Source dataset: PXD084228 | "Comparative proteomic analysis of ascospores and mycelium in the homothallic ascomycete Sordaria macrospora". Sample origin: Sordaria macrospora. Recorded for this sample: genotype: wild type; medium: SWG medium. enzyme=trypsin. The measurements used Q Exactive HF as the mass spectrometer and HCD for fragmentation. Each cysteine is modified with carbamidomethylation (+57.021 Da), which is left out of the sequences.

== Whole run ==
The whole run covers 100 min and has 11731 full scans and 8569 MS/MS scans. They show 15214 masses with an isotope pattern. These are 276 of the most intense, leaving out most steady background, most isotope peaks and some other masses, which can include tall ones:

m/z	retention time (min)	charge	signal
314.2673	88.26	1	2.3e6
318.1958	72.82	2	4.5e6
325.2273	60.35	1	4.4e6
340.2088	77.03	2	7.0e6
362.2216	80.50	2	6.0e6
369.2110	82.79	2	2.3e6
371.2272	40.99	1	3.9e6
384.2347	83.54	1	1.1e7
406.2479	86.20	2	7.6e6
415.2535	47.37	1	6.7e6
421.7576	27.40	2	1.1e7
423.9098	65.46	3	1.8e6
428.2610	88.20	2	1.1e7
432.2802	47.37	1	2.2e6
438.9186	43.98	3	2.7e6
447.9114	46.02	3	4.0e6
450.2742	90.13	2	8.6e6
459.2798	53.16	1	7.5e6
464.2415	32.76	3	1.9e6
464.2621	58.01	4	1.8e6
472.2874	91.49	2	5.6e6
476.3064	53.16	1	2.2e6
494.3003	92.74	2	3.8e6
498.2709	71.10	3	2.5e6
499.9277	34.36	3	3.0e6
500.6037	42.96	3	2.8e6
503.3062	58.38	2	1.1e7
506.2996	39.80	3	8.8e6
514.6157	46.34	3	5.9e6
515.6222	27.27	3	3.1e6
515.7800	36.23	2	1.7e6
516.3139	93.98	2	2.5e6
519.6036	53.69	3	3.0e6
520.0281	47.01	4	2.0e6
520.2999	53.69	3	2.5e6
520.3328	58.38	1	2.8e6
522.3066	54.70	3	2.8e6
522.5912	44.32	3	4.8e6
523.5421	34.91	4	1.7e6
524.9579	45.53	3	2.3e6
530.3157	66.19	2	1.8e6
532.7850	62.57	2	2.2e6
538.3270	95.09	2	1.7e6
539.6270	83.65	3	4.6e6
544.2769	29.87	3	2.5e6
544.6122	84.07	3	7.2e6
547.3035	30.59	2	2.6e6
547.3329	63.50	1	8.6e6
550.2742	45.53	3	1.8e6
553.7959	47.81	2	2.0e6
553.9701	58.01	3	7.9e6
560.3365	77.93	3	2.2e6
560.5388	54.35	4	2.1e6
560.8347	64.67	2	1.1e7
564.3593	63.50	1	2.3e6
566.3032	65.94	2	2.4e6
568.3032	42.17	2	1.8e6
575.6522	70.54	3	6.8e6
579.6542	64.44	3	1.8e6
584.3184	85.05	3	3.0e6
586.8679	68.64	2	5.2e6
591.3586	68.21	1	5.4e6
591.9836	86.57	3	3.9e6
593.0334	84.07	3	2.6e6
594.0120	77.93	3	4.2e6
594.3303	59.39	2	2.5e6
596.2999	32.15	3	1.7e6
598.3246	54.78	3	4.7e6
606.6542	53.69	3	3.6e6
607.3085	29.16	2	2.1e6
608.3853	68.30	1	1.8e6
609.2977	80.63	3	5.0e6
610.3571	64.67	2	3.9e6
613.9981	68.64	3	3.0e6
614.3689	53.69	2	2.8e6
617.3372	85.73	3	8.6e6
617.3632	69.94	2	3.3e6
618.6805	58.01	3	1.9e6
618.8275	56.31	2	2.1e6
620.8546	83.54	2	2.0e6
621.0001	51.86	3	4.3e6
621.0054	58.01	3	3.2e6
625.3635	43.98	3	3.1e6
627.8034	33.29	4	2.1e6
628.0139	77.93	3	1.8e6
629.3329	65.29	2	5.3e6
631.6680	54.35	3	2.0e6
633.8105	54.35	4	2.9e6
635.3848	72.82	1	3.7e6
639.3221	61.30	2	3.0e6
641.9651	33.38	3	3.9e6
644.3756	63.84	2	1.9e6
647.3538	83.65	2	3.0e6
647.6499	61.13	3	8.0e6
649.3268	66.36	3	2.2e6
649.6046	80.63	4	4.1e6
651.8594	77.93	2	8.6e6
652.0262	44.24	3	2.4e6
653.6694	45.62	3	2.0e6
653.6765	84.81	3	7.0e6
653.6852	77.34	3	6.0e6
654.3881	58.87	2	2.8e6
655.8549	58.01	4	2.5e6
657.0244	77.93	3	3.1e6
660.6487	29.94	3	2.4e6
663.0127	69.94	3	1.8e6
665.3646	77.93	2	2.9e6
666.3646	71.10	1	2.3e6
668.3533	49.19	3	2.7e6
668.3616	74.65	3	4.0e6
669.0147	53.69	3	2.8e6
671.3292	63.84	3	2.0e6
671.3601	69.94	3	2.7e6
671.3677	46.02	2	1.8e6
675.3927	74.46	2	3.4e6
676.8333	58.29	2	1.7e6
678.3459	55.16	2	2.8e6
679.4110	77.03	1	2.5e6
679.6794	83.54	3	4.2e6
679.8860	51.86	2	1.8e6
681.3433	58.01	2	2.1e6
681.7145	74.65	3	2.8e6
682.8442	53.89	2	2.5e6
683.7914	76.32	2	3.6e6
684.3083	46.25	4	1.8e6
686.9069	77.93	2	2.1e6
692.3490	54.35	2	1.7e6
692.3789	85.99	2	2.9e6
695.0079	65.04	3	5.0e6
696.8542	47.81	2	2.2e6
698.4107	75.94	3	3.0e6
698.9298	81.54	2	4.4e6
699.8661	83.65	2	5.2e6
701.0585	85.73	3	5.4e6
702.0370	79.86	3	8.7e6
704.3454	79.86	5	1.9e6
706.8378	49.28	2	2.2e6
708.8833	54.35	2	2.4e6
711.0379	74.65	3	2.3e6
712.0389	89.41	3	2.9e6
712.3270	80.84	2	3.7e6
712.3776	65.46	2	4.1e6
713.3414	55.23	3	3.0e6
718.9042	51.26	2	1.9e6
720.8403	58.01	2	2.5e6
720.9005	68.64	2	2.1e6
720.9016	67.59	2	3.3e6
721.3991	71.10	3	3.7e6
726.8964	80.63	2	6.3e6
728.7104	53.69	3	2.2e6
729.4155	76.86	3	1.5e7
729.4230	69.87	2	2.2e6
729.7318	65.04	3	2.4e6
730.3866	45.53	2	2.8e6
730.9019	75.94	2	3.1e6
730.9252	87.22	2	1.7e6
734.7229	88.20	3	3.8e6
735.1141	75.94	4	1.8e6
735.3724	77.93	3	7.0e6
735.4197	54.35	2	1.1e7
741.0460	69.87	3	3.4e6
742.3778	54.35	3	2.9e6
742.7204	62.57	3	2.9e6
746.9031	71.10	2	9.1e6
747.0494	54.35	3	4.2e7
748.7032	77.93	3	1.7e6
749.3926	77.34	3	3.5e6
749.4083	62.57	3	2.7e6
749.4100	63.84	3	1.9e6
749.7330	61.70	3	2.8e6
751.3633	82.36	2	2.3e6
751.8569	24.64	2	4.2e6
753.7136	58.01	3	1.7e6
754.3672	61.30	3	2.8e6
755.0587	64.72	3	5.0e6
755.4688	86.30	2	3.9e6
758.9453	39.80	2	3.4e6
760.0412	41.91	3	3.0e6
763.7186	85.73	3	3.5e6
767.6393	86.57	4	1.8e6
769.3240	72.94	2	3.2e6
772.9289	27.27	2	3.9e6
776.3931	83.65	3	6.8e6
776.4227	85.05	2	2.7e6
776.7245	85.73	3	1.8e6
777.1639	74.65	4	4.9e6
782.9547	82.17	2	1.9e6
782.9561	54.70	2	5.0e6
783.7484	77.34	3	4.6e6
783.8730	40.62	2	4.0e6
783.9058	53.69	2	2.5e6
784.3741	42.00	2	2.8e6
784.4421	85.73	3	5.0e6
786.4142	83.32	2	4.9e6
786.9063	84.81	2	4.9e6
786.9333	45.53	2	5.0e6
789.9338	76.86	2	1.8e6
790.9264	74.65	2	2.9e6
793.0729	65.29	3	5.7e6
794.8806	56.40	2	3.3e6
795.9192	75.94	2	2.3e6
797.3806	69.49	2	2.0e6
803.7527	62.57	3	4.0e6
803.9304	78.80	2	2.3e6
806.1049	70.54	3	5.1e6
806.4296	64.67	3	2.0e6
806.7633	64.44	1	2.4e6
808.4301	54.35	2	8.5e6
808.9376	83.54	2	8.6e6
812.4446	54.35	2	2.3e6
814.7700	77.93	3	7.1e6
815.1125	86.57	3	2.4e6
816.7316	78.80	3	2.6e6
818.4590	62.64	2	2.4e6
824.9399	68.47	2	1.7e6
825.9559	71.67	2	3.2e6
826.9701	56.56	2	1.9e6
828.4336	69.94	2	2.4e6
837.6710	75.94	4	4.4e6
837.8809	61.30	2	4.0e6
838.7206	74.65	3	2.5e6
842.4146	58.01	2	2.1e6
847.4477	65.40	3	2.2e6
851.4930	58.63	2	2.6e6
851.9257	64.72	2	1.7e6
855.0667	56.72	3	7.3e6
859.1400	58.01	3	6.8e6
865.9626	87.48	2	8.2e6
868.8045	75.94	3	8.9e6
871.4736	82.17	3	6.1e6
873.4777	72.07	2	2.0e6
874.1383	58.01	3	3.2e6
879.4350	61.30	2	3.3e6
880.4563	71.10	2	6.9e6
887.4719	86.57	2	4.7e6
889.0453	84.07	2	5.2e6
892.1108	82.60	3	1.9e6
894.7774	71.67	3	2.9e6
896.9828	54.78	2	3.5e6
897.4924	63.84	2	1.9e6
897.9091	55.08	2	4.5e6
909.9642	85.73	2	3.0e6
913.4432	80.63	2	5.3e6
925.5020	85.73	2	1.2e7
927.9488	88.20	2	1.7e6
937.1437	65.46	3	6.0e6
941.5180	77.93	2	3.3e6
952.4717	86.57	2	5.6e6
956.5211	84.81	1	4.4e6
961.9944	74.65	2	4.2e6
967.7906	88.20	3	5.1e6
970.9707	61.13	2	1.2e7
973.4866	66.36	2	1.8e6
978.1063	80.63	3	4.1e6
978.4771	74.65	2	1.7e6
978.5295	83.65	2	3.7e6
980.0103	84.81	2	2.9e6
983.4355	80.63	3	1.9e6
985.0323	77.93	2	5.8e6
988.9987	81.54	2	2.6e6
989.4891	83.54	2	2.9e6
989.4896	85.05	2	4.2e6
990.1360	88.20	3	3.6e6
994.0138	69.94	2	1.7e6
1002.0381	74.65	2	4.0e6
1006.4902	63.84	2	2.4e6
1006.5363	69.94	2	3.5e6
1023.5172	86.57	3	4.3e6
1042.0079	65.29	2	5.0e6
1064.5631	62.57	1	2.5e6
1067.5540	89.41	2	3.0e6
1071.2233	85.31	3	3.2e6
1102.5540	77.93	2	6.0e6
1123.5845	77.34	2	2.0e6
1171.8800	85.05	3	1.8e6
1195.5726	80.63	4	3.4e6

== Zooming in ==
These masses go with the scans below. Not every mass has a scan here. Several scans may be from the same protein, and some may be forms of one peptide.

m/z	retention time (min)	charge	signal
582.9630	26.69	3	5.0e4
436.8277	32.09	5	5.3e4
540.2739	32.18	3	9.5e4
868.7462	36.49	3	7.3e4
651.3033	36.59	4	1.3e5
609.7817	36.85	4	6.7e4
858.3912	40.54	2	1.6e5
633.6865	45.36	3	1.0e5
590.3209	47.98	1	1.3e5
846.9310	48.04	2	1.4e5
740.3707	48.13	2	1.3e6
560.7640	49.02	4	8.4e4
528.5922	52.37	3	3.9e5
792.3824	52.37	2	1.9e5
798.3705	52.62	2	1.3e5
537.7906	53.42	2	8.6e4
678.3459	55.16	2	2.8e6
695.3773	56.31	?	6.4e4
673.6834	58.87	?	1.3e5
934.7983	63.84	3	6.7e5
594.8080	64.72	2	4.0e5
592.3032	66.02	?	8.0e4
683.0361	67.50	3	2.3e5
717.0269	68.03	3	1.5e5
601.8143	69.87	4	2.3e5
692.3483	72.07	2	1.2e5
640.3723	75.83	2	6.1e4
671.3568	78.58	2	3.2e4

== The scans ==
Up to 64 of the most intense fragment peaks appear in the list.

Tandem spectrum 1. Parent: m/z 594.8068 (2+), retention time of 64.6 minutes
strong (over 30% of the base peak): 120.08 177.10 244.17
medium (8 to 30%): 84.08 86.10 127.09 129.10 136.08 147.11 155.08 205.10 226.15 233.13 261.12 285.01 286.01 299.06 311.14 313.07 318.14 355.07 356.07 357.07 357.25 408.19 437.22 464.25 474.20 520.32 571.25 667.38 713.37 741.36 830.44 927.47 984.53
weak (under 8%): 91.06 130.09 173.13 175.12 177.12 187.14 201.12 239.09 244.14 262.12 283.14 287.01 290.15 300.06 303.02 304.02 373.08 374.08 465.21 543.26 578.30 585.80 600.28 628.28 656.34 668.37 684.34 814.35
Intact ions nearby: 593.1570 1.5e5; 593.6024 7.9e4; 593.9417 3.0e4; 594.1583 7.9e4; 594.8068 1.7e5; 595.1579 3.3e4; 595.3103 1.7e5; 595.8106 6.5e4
Peptide: GFGPYFYLPK
Match confidence: 0.99
Other possibilities: -
Assignments:
m/z 84.08: immonium K-NH3
m/z 86.10: immonium L/I
m/z 120.08: immonium F
m/z 127.09: int GP-CO
m/z 129.10: y1-H2O
m/z 130.09: y1-NH3
m/z 136.08: immonium Y
m/z 147.11: y1
m/z 155.08: int GP
m/z 177.10: a2
m/z 205.10: b2
m/z 226.15: y2-H2O
m/z 233.13: int PY-CO
m/z 244.17: y2
m/z 261.12: int PY
m/z 262.12: b3
m/z 283.14: int YF-CO
m/z 311.14: int YF
m/z 318.14: int GPY
m/z 357.25: y3
m/z 408.19: int PYF
m/z 464.25: y7++
m/z 465.21: int FGPY
m/z 474.20: int YFY
m/z 520.32: y4
m/z 571.25: int PYFY
m/z 585.80: precursor-H2O++
m/z 667.38: y5
m/z 684.34: int PYFYL
m/z 814.35: b7-H2O
m/z 830.44: y6
m/z 984.53: y8

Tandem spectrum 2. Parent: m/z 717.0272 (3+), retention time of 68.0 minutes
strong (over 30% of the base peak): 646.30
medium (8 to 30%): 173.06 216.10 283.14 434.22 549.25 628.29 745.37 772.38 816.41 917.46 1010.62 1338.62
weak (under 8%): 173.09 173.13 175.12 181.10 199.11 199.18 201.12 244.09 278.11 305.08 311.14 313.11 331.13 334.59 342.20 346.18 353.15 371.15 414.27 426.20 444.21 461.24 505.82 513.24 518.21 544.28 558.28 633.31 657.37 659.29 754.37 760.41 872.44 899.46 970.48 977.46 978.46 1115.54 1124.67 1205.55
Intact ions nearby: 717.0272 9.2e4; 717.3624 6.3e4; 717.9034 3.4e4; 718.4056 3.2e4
Peptide: DGASLSQIPTYVTAVPN(+0.98)GTEK
Match confidence: 0.99
Other possibilities: -
Assignments:
m/z 173.06: b2
m/z 173.09: int TA
m/z 173.13: int SL-CO
m/z 181.10: int PT-H2O
m/z 199.11: int PT
m/z 201.12: int SL
m/z 216.10: a3
m/z 244.09: b3
m/z 313.11: b4-H2O
m/z 331.13: b4
m/z 371.15: int PN(+0.98)GT
m/z 426.20: b5-H2O
m/z 434.22: y4
m/z 444.21: b5
m/z 461.24: int PTYV
m/z 513.24: b6-H2O
m/z 549.25: y5
m/z 628.29: y6-H2O
m/z 646.30: y6
m/z 659.29: b7
m/z 745.37: y7
m/z 754.37: b8-H2O
m/z 772.38: b8
m/z 816.41: y8
m/z 917.46: y9
m/z 970.48: b10
m/z 1115.54: b11-H2O

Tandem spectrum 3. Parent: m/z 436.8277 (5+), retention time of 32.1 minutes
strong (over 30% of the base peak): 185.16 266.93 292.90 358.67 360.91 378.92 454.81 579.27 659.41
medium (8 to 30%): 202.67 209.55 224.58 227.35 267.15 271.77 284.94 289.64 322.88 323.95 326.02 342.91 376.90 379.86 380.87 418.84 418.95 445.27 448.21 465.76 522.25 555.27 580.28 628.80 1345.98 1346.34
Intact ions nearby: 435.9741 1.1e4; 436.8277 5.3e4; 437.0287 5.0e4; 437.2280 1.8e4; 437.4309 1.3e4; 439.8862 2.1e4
Peptide: LGGEDKKPVFFVFHGGSGSSK
Match confidence: 0.90
Other possibilities: -
Assignments:
m/z 358.67: y8++
m/z 522.25: y6
m/z 555.27: y11++
m/z 579.27: y7
m/z 628.80: y12++

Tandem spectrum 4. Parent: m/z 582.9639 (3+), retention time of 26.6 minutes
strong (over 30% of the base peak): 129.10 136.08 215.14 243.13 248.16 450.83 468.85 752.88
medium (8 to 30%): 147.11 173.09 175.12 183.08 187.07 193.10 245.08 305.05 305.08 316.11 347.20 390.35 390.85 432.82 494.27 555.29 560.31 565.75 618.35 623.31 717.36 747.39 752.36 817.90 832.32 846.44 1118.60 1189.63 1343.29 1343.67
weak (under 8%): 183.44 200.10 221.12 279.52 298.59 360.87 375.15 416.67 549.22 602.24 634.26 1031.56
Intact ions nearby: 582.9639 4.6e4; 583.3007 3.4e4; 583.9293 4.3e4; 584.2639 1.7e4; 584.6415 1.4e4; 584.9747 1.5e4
Peptide: LEADEASGKVEELQTK
Match confidence: 0.99
Other possibilities: -
Assignments:
m/z 129.10: y1-H2O
m/z 147.11: y1
m/z 215.14: a2
m/z 243.13: b2
m/z 248.16: y2
m/z 316.11: int EAD
m/z 618.35: y5
m/z 717.36: y13++
m/z 747.39: y6
m/z 752.88: y14++
m/z 846.44: y7
m/z 1031.56: y9
m/z 1118.60: y10
m/z 1189.63: y11

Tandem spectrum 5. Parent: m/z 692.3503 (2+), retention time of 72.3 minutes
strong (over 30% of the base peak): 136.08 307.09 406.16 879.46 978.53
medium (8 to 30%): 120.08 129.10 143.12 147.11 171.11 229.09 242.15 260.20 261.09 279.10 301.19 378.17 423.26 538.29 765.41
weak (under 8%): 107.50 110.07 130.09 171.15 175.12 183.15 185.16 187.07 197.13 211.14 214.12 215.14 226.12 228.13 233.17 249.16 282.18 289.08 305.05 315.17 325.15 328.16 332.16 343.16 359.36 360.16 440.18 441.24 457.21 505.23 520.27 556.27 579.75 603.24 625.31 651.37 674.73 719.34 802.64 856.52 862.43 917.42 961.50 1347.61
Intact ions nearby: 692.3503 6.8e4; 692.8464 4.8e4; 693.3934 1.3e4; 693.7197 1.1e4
Peptide: (+27.99)-DYVVNNIDYLK
Match confidence: 0.90
Other possibilities: -
Assignments:
m/z 129.10: y1-H2O
m/z 130.09: y1-NH3
m/z 136.08: immonium Y
m/z 147.11: y1
m/z 214.12: int VN
m/z 228.13: int NI
m/z 229.09: int NN
m/z 260.20: y2
m/z 279.10: a2
m/z 289.08: b2-H2O
m/z 307.09: b2
m/z 328.16: int VNN
m/z 343.16: int NID
m/z 378.17: a3
m/z 406.16: b3
m/z 423.26: y3
m/z 441.24: int VNNI
m/z 457.21: int NNID
m/z 505.23: b4
m/z 538.29: y4
m/z 651.37: y5
m/z 765.41: y6
m/z 862.43: y7-NH3
m/z 879.46: y7
m/z 961.50: y8-NH3
m/z 978.53: y8

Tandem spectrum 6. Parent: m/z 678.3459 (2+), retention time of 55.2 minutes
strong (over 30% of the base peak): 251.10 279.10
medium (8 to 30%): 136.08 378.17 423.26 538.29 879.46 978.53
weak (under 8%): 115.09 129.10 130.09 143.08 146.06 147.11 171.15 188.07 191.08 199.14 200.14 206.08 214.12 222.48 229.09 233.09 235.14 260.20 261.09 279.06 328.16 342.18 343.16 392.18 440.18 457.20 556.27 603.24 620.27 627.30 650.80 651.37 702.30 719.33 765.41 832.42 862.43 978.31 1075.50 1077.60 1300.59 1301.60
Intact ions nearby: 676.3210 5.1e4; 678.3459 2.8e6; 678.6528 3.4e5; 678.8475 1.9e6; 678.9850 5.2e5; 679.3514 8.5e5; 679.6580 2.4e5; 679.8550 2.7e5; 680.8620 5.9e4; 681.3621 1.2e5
Compared with scan 5, this peptide measures about 28.01 Da lighter. Recurring here: that scan's y1, y2, y3, y4, y5, y6, y7 and y8.
Peptide: DYVVNNIDYLK
Match confidence: 0.99
Other possibilities: -
Assignments:
m/z 129.10: y1-H2O
m/z 130.09: y1-NH3
m/z 136.08: immonium Y
m/z 147.11: y1
m/z 171.15: int VV-CO
m/z 199.14: int VV
m/z 214.12: int VN
m/z 229.09: int NN
m/z 251.10: a2
m/z 260.20: y2
m/z 261.09: b2-H2O
m/z 279.10: b2
m/z 328.16: int VNN
m/z 342.18: int NNI
m/z 343.16: int NID
m/z 378.17: b3
m/z 392.18: int IDY
m/z 423.26: y3
m/z 457.20: int NNID
m/z 538.29: y4
m/z 651.37: y5
m/z 765.41: y6
m/z 862.43: y7-NH3
m/z 879.46: y7
m/z 978.53: y8
m/z 1077.60: y9

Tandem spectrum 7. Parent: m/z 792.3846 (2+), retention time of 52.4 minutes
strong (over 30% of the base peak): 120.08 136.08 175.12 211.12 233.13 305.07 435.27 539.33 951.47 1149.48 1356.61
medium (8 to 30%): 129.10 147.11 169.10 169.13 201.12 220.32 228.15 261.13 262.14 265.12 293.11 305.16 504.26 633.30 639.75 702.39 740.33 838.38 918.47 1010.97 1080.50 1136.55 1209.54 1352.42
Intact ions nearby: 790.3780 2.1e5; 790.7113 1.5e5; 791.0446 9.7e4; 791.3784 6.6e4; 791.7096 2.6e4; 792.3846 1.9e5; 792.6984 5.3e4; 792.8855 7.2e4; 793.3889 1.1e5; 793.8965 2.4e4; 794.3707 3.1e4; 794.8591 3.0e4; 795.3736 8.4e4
Peptide: ARFEELCQDLFR
Match confidence: 0.99
Other possibilities: -
Assignments:
m/z 120.08: immonium F
m/z 175.12: y1
m/z 211.12: b2-NH3
m/z 228.15: b2
m/z 305.16: y2-NH3
m/z 435.27: y3
m/z 504.26: b4
m/z 633.30: b5
m/z 838.38: y6
m/z 951.47: y7
m/z 1080.50: y8
m/z 1149.48: b9
m/z 1209.54: y9
m/z 1356.61: y10

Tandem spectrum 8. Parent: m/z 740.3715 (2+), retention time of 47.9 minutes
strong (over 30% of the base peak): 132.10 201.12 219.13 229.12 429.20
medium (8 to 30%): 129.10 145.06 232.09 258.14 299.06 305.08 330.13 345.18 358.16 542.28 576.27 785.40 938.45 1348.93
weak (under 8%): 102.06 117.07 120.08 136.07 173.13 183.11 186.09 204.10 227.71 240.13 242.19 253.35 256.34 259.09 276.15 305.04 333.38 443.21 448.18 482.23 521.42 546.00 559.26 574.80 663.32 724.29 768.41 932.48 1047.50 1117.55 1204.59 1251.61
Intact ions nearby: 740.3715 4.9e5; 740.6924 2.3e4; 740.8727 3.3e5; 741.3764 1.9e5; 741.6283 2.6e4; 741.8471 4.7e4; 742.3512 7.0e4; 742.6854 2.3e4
Peptide: VEEALKDFNASGSL
Match confidence: 0.99
Other possibilities: -
Assignments:
m/z 102.06: immonium E
m/z 117.07: int SG-CO
m/z 120.08: immonium F
m/z 132.10: y1
m/z 145.06: int SG
m/z 186.09: int NA
m/z 201.12: a2
m/z 219.13: y2
m/z 229.12: b2
m/z 232.09: int SGS
m/z 242.19: int LK
m/z 258.14: y3-H2O
m/z 259.09: int EE
m/z 276.15: y3
m/z 330.13: int EEA
m/z 345.18: y4-H2O
m/z 358.16: b3
m/z 429.20: b4
m/z 443.21: int EEAL
m/z 542.28: b5
m/z 785.40: b7
m/z 932.48: b8
m/z 938.45: y9
m/z 1117.55: b10
m/z 1204.59: b11
m/z 1251.61: y12

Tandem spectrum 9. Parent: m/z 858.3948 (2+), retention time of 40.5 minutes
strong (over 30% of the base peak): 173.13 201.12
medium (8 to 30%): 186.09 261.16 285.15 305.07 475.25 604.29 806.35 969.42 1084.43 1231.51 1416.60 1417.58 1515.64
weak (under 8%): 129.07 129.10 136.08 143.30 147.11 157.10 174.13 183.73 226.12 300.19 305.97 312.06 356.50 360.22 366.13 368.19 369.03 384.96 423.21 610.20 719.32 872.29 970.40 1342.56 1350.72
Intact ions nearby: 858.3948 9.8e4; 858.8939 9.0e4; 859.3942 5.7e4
Peptide: TVVGQFDYSDEDVNK
Match confidence: 0.99
Other possibilities: -
Assignments:
m/z 129.10: y1-H2O
m/z 136.08: immonium Y
m/z 147.11: y1
m/z 157.10: int VG
m/z 173.13: a2
m/z 186.09: int GQ
m/z 201.12: b2
m/z 261.16: y2
m/z 285.15: int VGQ
m/z 300.19: b3
m/z 360.22: y3
m/z 366.13: int DYS
m/z 475.25: y4
m/z 604.29: y5
m/z 719.32: y6
m/z 806.35: y7
m/z 969.42: y8
m/z 1084.43: y9
m/z 1231.51: y10
m/z 1342.56: y11-NH3
m/z 1416.60: y12
m/z 1515.64: y13

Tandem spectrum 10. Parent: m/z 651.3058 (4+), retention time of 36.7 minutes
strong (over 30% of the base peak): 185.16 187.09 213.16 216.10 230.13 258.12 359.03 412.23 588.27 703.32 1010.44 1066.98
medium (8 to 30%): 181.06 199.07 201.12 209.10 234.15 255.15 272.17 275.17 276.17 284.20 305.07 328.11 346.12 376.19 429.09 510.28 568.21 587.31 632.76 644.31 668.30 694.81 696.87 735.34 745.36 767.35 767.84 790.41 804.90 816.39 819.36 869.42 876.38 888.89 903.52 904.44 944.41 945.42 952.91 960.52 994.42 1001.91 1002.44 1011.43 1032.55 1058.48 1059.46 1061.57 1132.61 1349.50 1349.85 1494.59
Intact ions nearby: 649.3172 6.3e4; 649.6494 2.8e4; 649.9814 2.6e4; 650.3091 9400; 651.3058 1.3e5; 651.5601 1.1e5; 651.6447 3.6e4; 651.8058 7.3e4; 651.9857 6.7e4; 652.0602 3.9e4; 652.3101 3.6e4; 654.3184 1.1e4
Peptide: IVAWLDENQQATREEYEDHQK
Match confidence: 0.99
Other possibilities: -
Assignments:
m/z 185.16: a2
m/z 213.16: b2
m/z 275.17: y2
m/z 284.20: b3
m/z 412.23: y3
m/z 694.81: y11-NH3++
m/z 703.32: y11++
m/z 767.35: y12++
m/z 819.36: y6
m/z 944.41: y15-NH3++
m/z 952.91: y15++
m/z 1010.44: y16++
m/z 1066.98: y17++

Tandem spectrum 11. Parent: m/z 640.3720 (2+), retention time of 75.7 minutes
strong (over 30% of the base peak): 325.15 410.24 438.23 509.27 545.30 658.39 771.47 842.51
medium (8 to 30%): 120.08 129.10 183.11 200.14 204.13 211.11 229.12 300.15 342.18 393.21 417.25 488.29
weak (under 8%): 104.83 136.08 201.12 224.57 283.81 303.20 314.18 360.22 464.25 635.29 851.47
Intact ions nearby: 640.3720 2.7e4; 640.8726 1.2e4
Peptide: (-17.03)-QVNIAIIGAGGVGK
Match confidence: 0.99
Other possibilities: -
Assignments:
m/z 129.10: y1-H2O
m/z 183.11: a2
m/z 204.13: y2
m/z 211.11: b2
m/z 325.15: b3
m/z 360.22: y4
m/z 410.24: a4
m/z 417.25: y5
m/z 438.23: b4
m/z 488.29: y6
m/z 509.27: b5
m/z 545.30: y7
m/z 658.39: y8
m/z 771.47: y9
m/z 842.51: y10

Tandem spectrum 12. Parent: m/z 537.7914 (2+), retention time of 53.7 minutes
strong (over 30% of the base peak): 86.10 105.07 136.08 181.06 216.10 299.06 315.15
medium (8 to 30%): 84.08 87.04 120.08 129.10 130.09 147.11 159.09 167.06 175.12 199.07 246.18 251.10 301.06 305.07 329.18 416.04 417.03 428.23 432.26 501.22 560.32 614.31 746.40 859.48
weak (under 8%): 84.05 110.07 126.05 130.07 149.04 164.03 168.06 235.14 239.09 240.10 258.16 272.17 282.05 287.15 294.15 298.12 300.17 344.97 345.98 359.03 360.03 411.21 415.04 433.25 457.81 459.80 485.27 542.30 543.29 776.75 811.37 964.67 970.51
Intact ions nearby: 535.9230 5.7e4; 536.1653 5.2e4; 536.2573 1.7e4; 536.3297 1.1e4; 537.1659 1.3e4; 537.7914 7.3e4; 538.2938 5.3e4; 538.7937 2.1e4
Peptide: SQLWQWVK
Match confidence: 0.99
Other possibilities: -
Assignments:
m/z 84.05: immonium Q-NH3
m/z 84.08: immonium K-NH3
m/z 86.10: immonium L/I
m/z 129.10: y1-H2O
m/z 130.09: y1-NH3
m/z 147.11: y1
m/z 159.09: immonium W
m/z 199.07: b2-NH3
m/z 216.10: b2
m/z 246.18: y2
m/z 329.18: b3
m/z 428.23: int QLW
m/z 432.26: y3
m/z 542.30: y4-H2O
m/z 543.29: y4-NH3
m/z 560.32: y4
m/z 614.31: int LWQW
m/z 746.40: y5
m/z 859.48: y6
m/z 970.51: y7-NH3

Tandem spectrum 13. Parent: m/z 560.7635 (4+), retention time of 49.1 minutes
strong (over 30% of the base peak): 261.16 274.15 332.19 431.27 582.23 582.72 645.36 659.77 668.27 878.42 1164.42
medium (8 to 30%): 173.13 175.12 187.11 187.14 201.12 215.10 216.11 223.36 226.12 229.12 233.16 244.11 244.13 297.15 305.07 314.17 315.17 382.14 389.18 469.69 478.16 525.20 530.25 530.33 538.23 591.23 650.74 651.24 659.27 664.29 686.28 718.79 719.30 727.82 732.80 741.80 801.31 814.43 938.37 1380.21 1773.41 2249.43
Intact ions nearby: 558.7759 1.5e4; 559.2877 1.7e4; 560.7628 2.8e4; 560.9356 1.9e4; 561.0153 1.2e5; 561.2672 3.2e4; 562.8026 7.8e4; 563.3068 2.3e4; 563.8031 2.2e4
Peptide: QDHN(+0.98)GFTHQDPGFLDVVANK
Match confidence: 0.90
Other possibilities: Q(+0.98)DHNGFTHQDPGFLDVVANK 0.10
Assignments for the first candidate:
m/z 187.11: int DV-CO
m/z 201.12: int LD-CO
m/z 215.10: int DV
m/z 229.12: int LD
m/z 244.13: y2-NH3
m/z 261.16: y2
m/z 314.17: int DVV
m/z 315.17: y3-NH3
m/z 332.19: y3
m/z 431.27: y4
m/z 469.69: b8++
m/z 478.16: b4-H2O
m/z 525.20: b9-NH3++
m/z 530.33: y5
m/z 582.23: b10-H2O++
m/z 582.72: b10-NH3++
m/z 591.23: b10++
m/z 645.36: y6
m/z 659.27: b12-H2O++
m/z 659.77: b12-NH3++
m/z 668.27: b12++
m/z 732.80: b13-H2O++
m/z 741.80: b13++
m/z 801.31: b7
m/z 938.37: b8
m/z 1164.42: b10-NH3

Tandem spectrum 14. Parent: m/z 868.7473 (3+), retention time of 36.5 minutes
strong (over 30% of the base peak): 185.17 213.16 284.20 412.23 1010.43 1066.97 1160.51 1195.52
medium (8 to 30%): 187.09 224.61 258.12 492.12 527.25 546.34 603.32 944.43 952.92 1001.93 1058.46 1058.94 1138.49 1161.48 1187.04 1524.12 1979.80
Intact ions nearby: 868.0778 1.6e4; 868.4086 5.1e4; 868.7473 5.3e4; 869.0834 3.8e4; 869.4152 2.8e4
Peptide: IVAWLDENQQATREEYEDHQK isolated at M+2
Match confidence: 0.90
Other possibilities: -
Assignments:
m/z 185.17: a2
m/z 213.16: b2
m/z 258.12: int AW
m/z 284.20: b3
m/z 412.23: y3
m/z 527.25: y4
m/z 952.92: y15++
m/z 1001.93: y16-NH3++
m/z 1010.43: y16++
m/z 1058.46: y17-NH3++
m/z 1066.97: y17++
m/z 1187.04: y19-NH3++
m/z 1195.52: y19++

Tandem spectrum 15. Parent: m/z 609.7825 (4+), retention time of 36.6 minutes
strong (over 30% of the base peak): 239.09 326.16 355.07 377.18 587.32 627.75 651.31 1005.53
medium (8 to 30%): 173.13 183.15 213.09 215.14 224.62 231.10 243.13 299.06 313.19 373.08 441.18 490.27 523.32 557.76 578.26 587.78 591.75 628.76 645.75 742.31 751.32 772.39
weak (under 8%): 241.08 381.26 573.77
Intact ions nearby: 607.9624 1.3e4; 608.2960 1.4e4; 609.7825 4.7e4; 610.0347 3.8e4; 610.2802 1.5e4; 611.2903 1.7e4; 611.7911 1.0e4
Peptide: EEYEDHQKELEAVANPIM(+15.99)M(+15.99)K
Match confidence: 0.60
Other possibilities: another sequence or form 0.40
Assignments:
m/z 231.10: a2
m/z 241.08: b2-H2O
m/z 326.16: y5++
m/z 377.18: y3-CH4SO
m/z 441.18: y3
m/z 490.27: y4-CH4SO
m/z 587.32: y5-CH4SO
m/z 651.31: y5
m/z 742.31: b12-H2O++
m/z 751.32: b12++

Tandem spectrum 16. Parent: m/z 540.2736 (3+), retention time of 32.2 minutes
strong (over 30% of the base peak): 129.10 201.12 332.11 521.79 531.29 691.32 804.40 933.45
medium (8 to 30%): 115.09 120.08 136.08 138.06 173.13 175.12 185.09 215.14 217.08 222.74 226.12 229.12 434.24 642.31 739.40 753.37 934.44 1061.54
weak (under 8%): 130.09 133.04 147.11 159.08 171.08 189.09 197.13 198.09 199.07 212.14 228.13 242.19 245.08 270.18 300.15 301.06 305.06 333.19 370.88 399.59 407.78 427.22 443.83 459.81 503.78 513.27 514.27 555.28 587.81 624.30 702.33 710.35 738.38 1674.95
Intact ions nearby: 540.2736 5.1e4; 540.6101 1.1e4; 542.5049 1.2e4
Peptide: ISEDLKELCPTGTR
Match confidence: 0.99
Other possibilities: -
Assignments:
m/z 133.04: immonium C(cam)
m/z 159.08: int TG
m/z 173.13: a2
m/z 175.12: y1
m/z 189.09: int SE-CO
m/z 199.07: int SE-H2O
m/z 201.12: b2
m/z 217.08: int SE
m/z 229.12: int DL
m/z 242.19: int LK
m/z 245.08: int ED
m/z 332.11: int SED
m/z 333.19: y3
m/z 434.24: y4
m/z 513.27: y5-H2O
m/z 514.27: y5-NH3
m/z 531.29: y5
m/z 587.81: y10++
m/z 691.32: y6
m/z 753.37: y13++
m/z 804.40: y7
m/z 933.45: y8
m/z 1061.54: y9

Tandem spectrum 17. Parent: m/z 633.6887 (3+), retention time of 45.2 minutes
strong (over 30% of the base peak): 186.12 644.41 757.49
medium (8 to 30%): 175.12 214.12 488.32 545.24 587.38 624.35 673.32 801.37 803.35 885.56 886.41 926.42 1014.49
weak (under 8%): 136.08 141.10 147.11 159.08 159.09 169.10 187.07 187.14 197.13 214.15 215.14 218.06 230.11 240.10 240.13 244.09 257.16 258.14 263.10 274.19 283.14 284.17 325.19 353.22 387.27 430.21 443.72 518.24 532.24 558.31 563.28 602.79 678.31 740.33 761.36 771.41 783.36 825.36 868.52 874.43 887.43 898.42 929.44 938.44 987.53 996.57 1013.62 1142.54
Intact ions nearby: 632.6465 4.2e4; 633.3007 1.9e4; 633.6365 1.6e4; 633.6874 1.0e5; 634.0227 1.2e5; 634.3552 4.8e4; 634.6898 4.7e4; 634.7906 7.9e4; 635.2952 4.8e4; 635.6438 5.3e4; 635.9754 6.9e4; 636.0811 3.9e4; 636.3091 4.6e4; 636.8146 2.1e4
Peptide: NVKPANFDQQLGVTIVR
Match confidence: 0.99
Other possibilities: -
Assignments:
m/z 141.10: int PA-CO
m/z 169.10: int PA
m/z 175.12: y1
m/z 186.12: a2
m/z 187.14: int TI-CO
m/z 197.13: int TI-H2O
m/z 214.12: b2
m/z 215.14: int TI
m/z 240.13: int GVT-H2O
m/z 244.09: int DQ
m/z 257.16: y2-NH3
m/z 258.14: int GVT
m/z 263.10: int FD
m/z 274.19: y2
m/z 283.14: int PAN
m/z 325.19: b3-NH3
m/z 387.27: y3
m/z 430.21: int PANF
m/z 443.72: b8++
m/z 488.32: y4
m/z 545.24: int PANFD
m/z 587.38: y5
m/z 624.35: b6
m/z 644.41: y6
m/z 757.49: y7
m/z 771.41: b7
m/z 868.52: y8-NH3
m/z 885.56: y8
m/z 996.57: y9-NH3
m/z 1013.62: y9
m/z 1014.49: b9
m/z 1142.54: b10

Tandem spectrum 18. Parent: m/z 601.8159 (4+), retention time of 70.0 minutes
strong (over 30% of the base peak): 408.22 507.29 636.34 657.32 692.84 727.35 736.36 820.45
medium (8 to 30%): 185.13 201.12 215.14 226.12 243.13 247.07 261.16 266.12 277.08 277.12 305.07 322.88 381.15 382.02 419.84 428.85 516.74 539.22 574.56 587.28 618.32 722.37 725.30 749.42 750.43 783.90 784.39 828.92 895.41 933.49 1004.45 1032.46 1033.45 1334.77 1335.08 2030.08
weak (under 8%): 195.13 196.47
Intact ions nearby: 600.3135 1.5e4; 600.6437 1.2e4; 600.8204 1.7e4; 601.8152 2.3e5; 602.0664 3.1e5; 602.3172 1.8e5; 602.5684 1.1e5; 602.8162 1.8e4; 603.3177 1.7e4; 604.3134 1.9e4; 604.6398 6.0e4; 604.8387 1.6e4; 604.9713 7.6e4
Peptide: AGHDGTWVAHPALASIALEVFNK
Match confidence: 0.99
Other possibilities: -
Assignments:
m/z 185.13: int AL
m/z 201.12: int SI
m/z 215.14: int LE-CO
m/z 243.13: int LE
m/z 261.16: y2
m/z 266.12: b3
m/z 381.15: b4
m/z 408.22: y3
m/z 507.29: y4
m/z 516.74: b10++
m/z 539.22: b6
m/z 618.32: y5-H2O
m/z 636.34: y5
m/z 657.32: b13++
m/z 692.84: b14++
m/z 725.30: b7
m/z 727.35: b15-H2O++
m/z 736.36: b15++
m/z 749.42: y6
m/z 783.90: b16-H2O++
m/z 820.45: y7
m/z 895.41: b9
m/z 1032.46: b10

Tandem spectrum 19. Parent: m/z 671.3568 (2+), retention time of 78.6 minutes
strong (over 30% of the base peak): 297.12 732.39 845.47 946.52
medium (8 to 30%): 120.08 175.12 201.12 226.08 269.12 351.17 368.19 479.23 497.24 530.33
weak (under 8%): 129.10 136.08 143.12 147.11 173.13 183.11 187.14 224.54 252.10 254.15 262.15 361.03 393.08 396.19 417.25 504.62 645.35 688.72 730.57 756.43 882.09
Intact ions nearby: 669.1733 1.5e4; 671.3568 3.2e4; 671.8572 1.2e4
Peptide: (-17.03)-QNAVTISDILER
Match confidence: 0.99
Other possibilities: -
Assignments:
m/z 173.13: int VT-CO
m/z 175.12: y1
m/z 183.11: int VT-H2O
m/z 201.12: int VT
m/z 226.08: b2
m/z 269.12: a3
m/z 297.12: b3
m/z 368.19: a4
m/z 396.19: b4
m/z 417.25: y3
m/z 479.23: b5-H2O
m/z 497.24: b5
m/z 530.33: y4
m/z 732.39: y6
m/z 845.47: y7
m/z 946.52: y8

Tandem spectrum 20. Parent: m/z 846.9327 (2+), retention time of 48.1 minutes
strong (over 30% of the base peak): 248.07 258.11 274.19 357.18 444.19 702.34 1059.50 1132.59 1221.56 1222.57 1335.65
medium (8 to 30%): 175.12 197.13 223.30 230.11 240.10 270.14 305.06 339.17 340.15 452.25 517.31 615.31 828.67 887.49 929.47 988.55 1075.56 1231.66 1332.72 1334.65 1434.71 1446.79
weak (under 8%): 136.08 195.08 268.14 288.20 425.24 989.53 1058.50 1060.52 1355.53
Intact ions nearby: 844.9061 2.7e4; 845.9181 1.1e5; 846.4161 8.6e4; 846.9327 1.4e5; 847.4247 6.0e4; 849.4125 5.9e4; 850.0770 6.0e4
Peptide: SCLTVGSTGALEQTLR
Match confidence: 0.99
Other possibilities: -
Assignments:
m/z 175.12: y1
m/z 230.11: int TGA
m/z 248.07: b2
m/z 288.20: y2
m/z 444.19: b4-H2O
m/z 517.31: y4
m/z 887.49: y8
m/z 988.55: y9
m/z 1075.56: y10
m/z 1132.59: y11
m/z 1231.66: y12
m/z 1332.72: y13

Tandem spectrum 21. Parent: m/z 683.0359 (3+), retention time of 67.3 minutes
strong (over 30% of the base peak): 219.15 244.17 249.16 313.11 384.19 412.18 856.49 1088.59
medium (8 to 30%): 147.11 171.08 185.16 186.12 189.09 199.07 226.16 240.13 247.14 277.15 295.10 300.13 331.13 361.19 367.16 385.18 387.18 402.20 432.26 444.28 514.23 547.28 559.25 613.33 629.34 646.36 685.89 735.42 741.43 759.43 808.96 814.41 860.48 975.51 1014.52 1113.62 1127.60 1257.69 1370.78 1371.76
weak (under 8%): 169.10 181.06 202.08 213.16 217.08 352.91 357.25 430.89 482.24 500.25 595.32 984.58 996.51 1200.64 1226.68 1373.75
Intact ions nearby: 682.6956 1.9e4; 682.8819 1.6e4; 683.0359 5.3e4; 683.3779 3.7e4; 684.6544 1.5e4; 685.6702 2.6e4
Peptide: TSIICTIGPKTNSVEAINK isolated at M+1
Match confidence: 0.75
Other possibilities: another sequence or form 0.25
Assignments:
m/z 147.11: y1
m/z 171.08: b2-H2O
m/z 189.09: b2
m/z 629.34: y12++
m/z 685.89: y13++
m/z 975.51: y9
m/z 1200.64: y11
m/z 1257.69: y12
m/z 1370.78: y13

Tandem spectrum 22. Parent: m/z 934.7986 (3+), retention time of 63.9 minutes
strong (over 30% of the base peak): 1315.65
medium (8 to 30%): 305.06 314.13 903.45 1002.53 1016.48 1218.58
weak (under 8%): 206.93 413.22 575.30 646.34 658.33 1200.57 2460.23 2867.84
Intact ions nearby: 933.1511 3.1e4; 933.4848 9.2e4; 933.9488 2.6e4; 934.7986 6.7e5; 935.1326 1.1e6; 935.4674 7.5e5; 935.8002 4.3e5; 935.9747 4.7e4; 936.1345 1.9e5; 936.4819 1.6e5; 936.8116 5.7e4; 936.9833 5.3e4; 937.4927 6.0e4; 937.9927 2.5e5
Peptide: TKEDLFGPGAVDGTVPTDVEQATGLER
Match confidence: 0.60
Other possibilities: another sequence or form 0.40
Assignments:
m/z 314.13: int PTD
m/z 646.34: y6
m/z 658.33: y12++
m/z 903.45: y8
m/z 1002.53: y9
m/z 1016.48: b10
m/z 1200.57: y11-H2O
m/z 1218.58: y11
m/z 1315.65: y12

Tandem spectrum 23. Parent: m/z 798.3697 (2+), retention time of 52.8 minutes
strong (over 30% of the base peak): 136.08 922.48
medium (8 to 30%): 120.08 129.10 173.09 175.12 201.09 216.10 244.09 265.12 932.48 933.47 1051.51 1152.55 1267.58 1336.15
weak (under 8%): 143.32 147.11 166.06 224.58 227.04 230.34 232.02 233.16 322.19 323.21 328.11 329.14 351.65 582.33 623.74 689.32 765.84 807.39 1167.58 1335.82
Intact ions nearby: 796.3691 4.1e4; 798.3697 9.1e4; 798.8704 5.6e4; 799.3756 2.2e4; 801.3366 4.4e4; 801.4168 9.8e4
Peptide: AEQDTEPNELFFR
Match confidence: 0.99
Other possibilities: -
Assignments:
m/z 120.08: immonium F
m/z 173.09: a2
m/z 175.12: y1
m/z 201.09: b2
m/z 216.10: int QD-CO
m/z 244.09: int QD
m/z 322.19: y2
m/z 329.14: b3
m/z 582.33: y4
m/z 689.32: y11-H2O++
m/z 922.48: y7
m/z 1051.51: y8
m/z 1152.55: y9
m/z 1267.58: y10

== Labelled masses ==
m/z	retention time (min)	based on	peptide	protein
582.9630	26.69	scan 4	LEADEASGKVEELQTK	Tropomyosin (A0A8S9A0W7)
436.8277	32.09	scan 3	LGGEDKKPVFFVFHGGSGSSK	Fructose-bisphosphate aldolase (A0A8S8ZDL3)
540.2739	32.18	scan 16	ISEDLKELCPTGTR	Phosphoketolase (A0A8S8ZI62)
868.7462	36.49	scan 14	IVAWLDENQQATREEYEDHQK isolated at M+2	Heat shock protein 70 (A0A8S8ZGZ7)
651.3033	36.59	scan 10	IVAWLDENQQATREEYEDHQK	Heat shock protein 70 (A0A8S8ZGZ7)
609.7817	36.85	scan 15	EEYEDHQKELEAVANPIM(+15.99)M(+15.99)K (uncertain)	Heat shock protein 70 (A0A8S8ZGZ7), if the peptide is right
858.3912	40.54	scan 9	TVVGQFDYSDEDVNK	glucokinase (A0A8S8ZXR2)
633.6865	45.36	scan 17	NVKPANFDQQLGVTIVR	Heat shock protein 60 (A0A8S8ZTK5)
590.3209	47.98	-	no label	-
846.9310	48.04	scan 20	SCLTVGSTGALEQTLR	aromatic-amino-acid transaminase (A0A8S9A1H6)
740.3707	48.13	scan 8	VEEALKDFNASGSL	Fructose-bisphosphate aldolase (A0A8S8ZDL3)
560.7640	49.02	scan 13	QDHN(+0.98)GFTHQDPGFLDVVANK (site uncertain)	Phosphoketolase (A0A8S8ZI62)
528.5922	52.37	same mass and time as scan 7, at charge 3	ARFEELCQDLFR	Heat shock protein 70 (A0A8S8ZGZ7)
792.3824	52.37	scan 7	ARFEELCQDLFR	Heat shock protein 70 (A0A8S8ZGZ7)
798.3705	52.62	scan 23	AEQDTEPNELFFR	aromatic-amino-acid transaminase (A0A8S9A1H6)
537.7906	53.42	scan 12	SQLWQWVK	Malate synthase (A0A8S8ZTF3)
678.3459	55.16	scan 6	DYVVNNIDYLK	Fructose-bisphosphate aldolase (A0A8S8ZDL3)
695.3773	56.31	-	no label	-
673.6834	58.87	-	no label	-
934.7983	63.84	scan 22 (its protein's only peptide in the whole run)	TKEDLFGPGAVDGTVPTDVEQATGLER (uncertain)	Cytochrome c oxidase subunit 4, mitochondrial (A0A8S8ZVD3), if the peptide is right (rests on one peptide)
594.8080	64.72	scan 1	GFGPYFYLPK	Malate synthase (A0A8S8ZTF3)
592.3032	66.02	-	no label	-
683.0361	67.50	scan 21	TSIICTIGPKTNSVEAINK isolated at M+1 (uncertain)	Pyruvate kinase (A0A8S8ZME6), if the peptide is right
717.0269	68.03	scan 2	DGASLSQIPTYVTAVPN(+0.98)GTEK	glucokinase (A0A8S8ZXR2)
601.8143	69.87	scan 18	AGHDGTWVAHPALASIALEVFNK	Malate synthase (A0A8S8ZTF3)
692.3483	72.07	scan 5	(+27.99)-DYVVNNIDYLK	Fructose-bisphosphate aldolase (A0A8S8ZDL3)
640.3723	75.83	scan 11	(-17.03)-QVNIAIIGAGGVGK	Homoserine dehydrogenase (A0A8S8ZYU5)
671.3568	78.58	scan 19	(-17.03)-QNAVTISDILER	aromatic-amino-acid transaminase (A0A8S9A1H6)

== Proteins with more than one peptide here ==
- Scans 1, 12 and 18: 3 peptides of Malate synthase (SMACR_05223, A0A8S8ZTF3). These scans cover residues 208-217, 362-384 and 458-465 of its 542 residues.
- Scans 2 and 9: 2 peptides of glucokinase (SMACR_01265, A0A8S8ZXR2). These scans cover residues 210-224 and 240-260 of its 735 residues.
- Scans 3, 5, 6 and 8: 3 peptides of Fructose-bisphosphate aldolase (SMACR_08213, A0A8S8ZDL3). These scans cover residues 255-275, 305-315 and 349-362 of its 362 residues.
- Scans 7, 10 and 14: 2 peptides of Heat shock protein 70 (SMACR_08900, A0A8S8ZGZ7). These scans cover residues 298-309 and 576-596 of its 647 residues. Scan 15 may belong here too.
- Scans 13 and 16: 2 peptides of Phosphoketolase (SMACR_06396, A0A8S8ZI62). These scans cover residues 362-375 and 549-568 of its 827 residues.
- Scans 19, 20 and 23: 3 peptides of aromatic-amino-acid transaminase (SMACR_04612, A0A8S9A1H6). These scans cover residues 51-62, 217-232 and 518-530 of its 558 residues.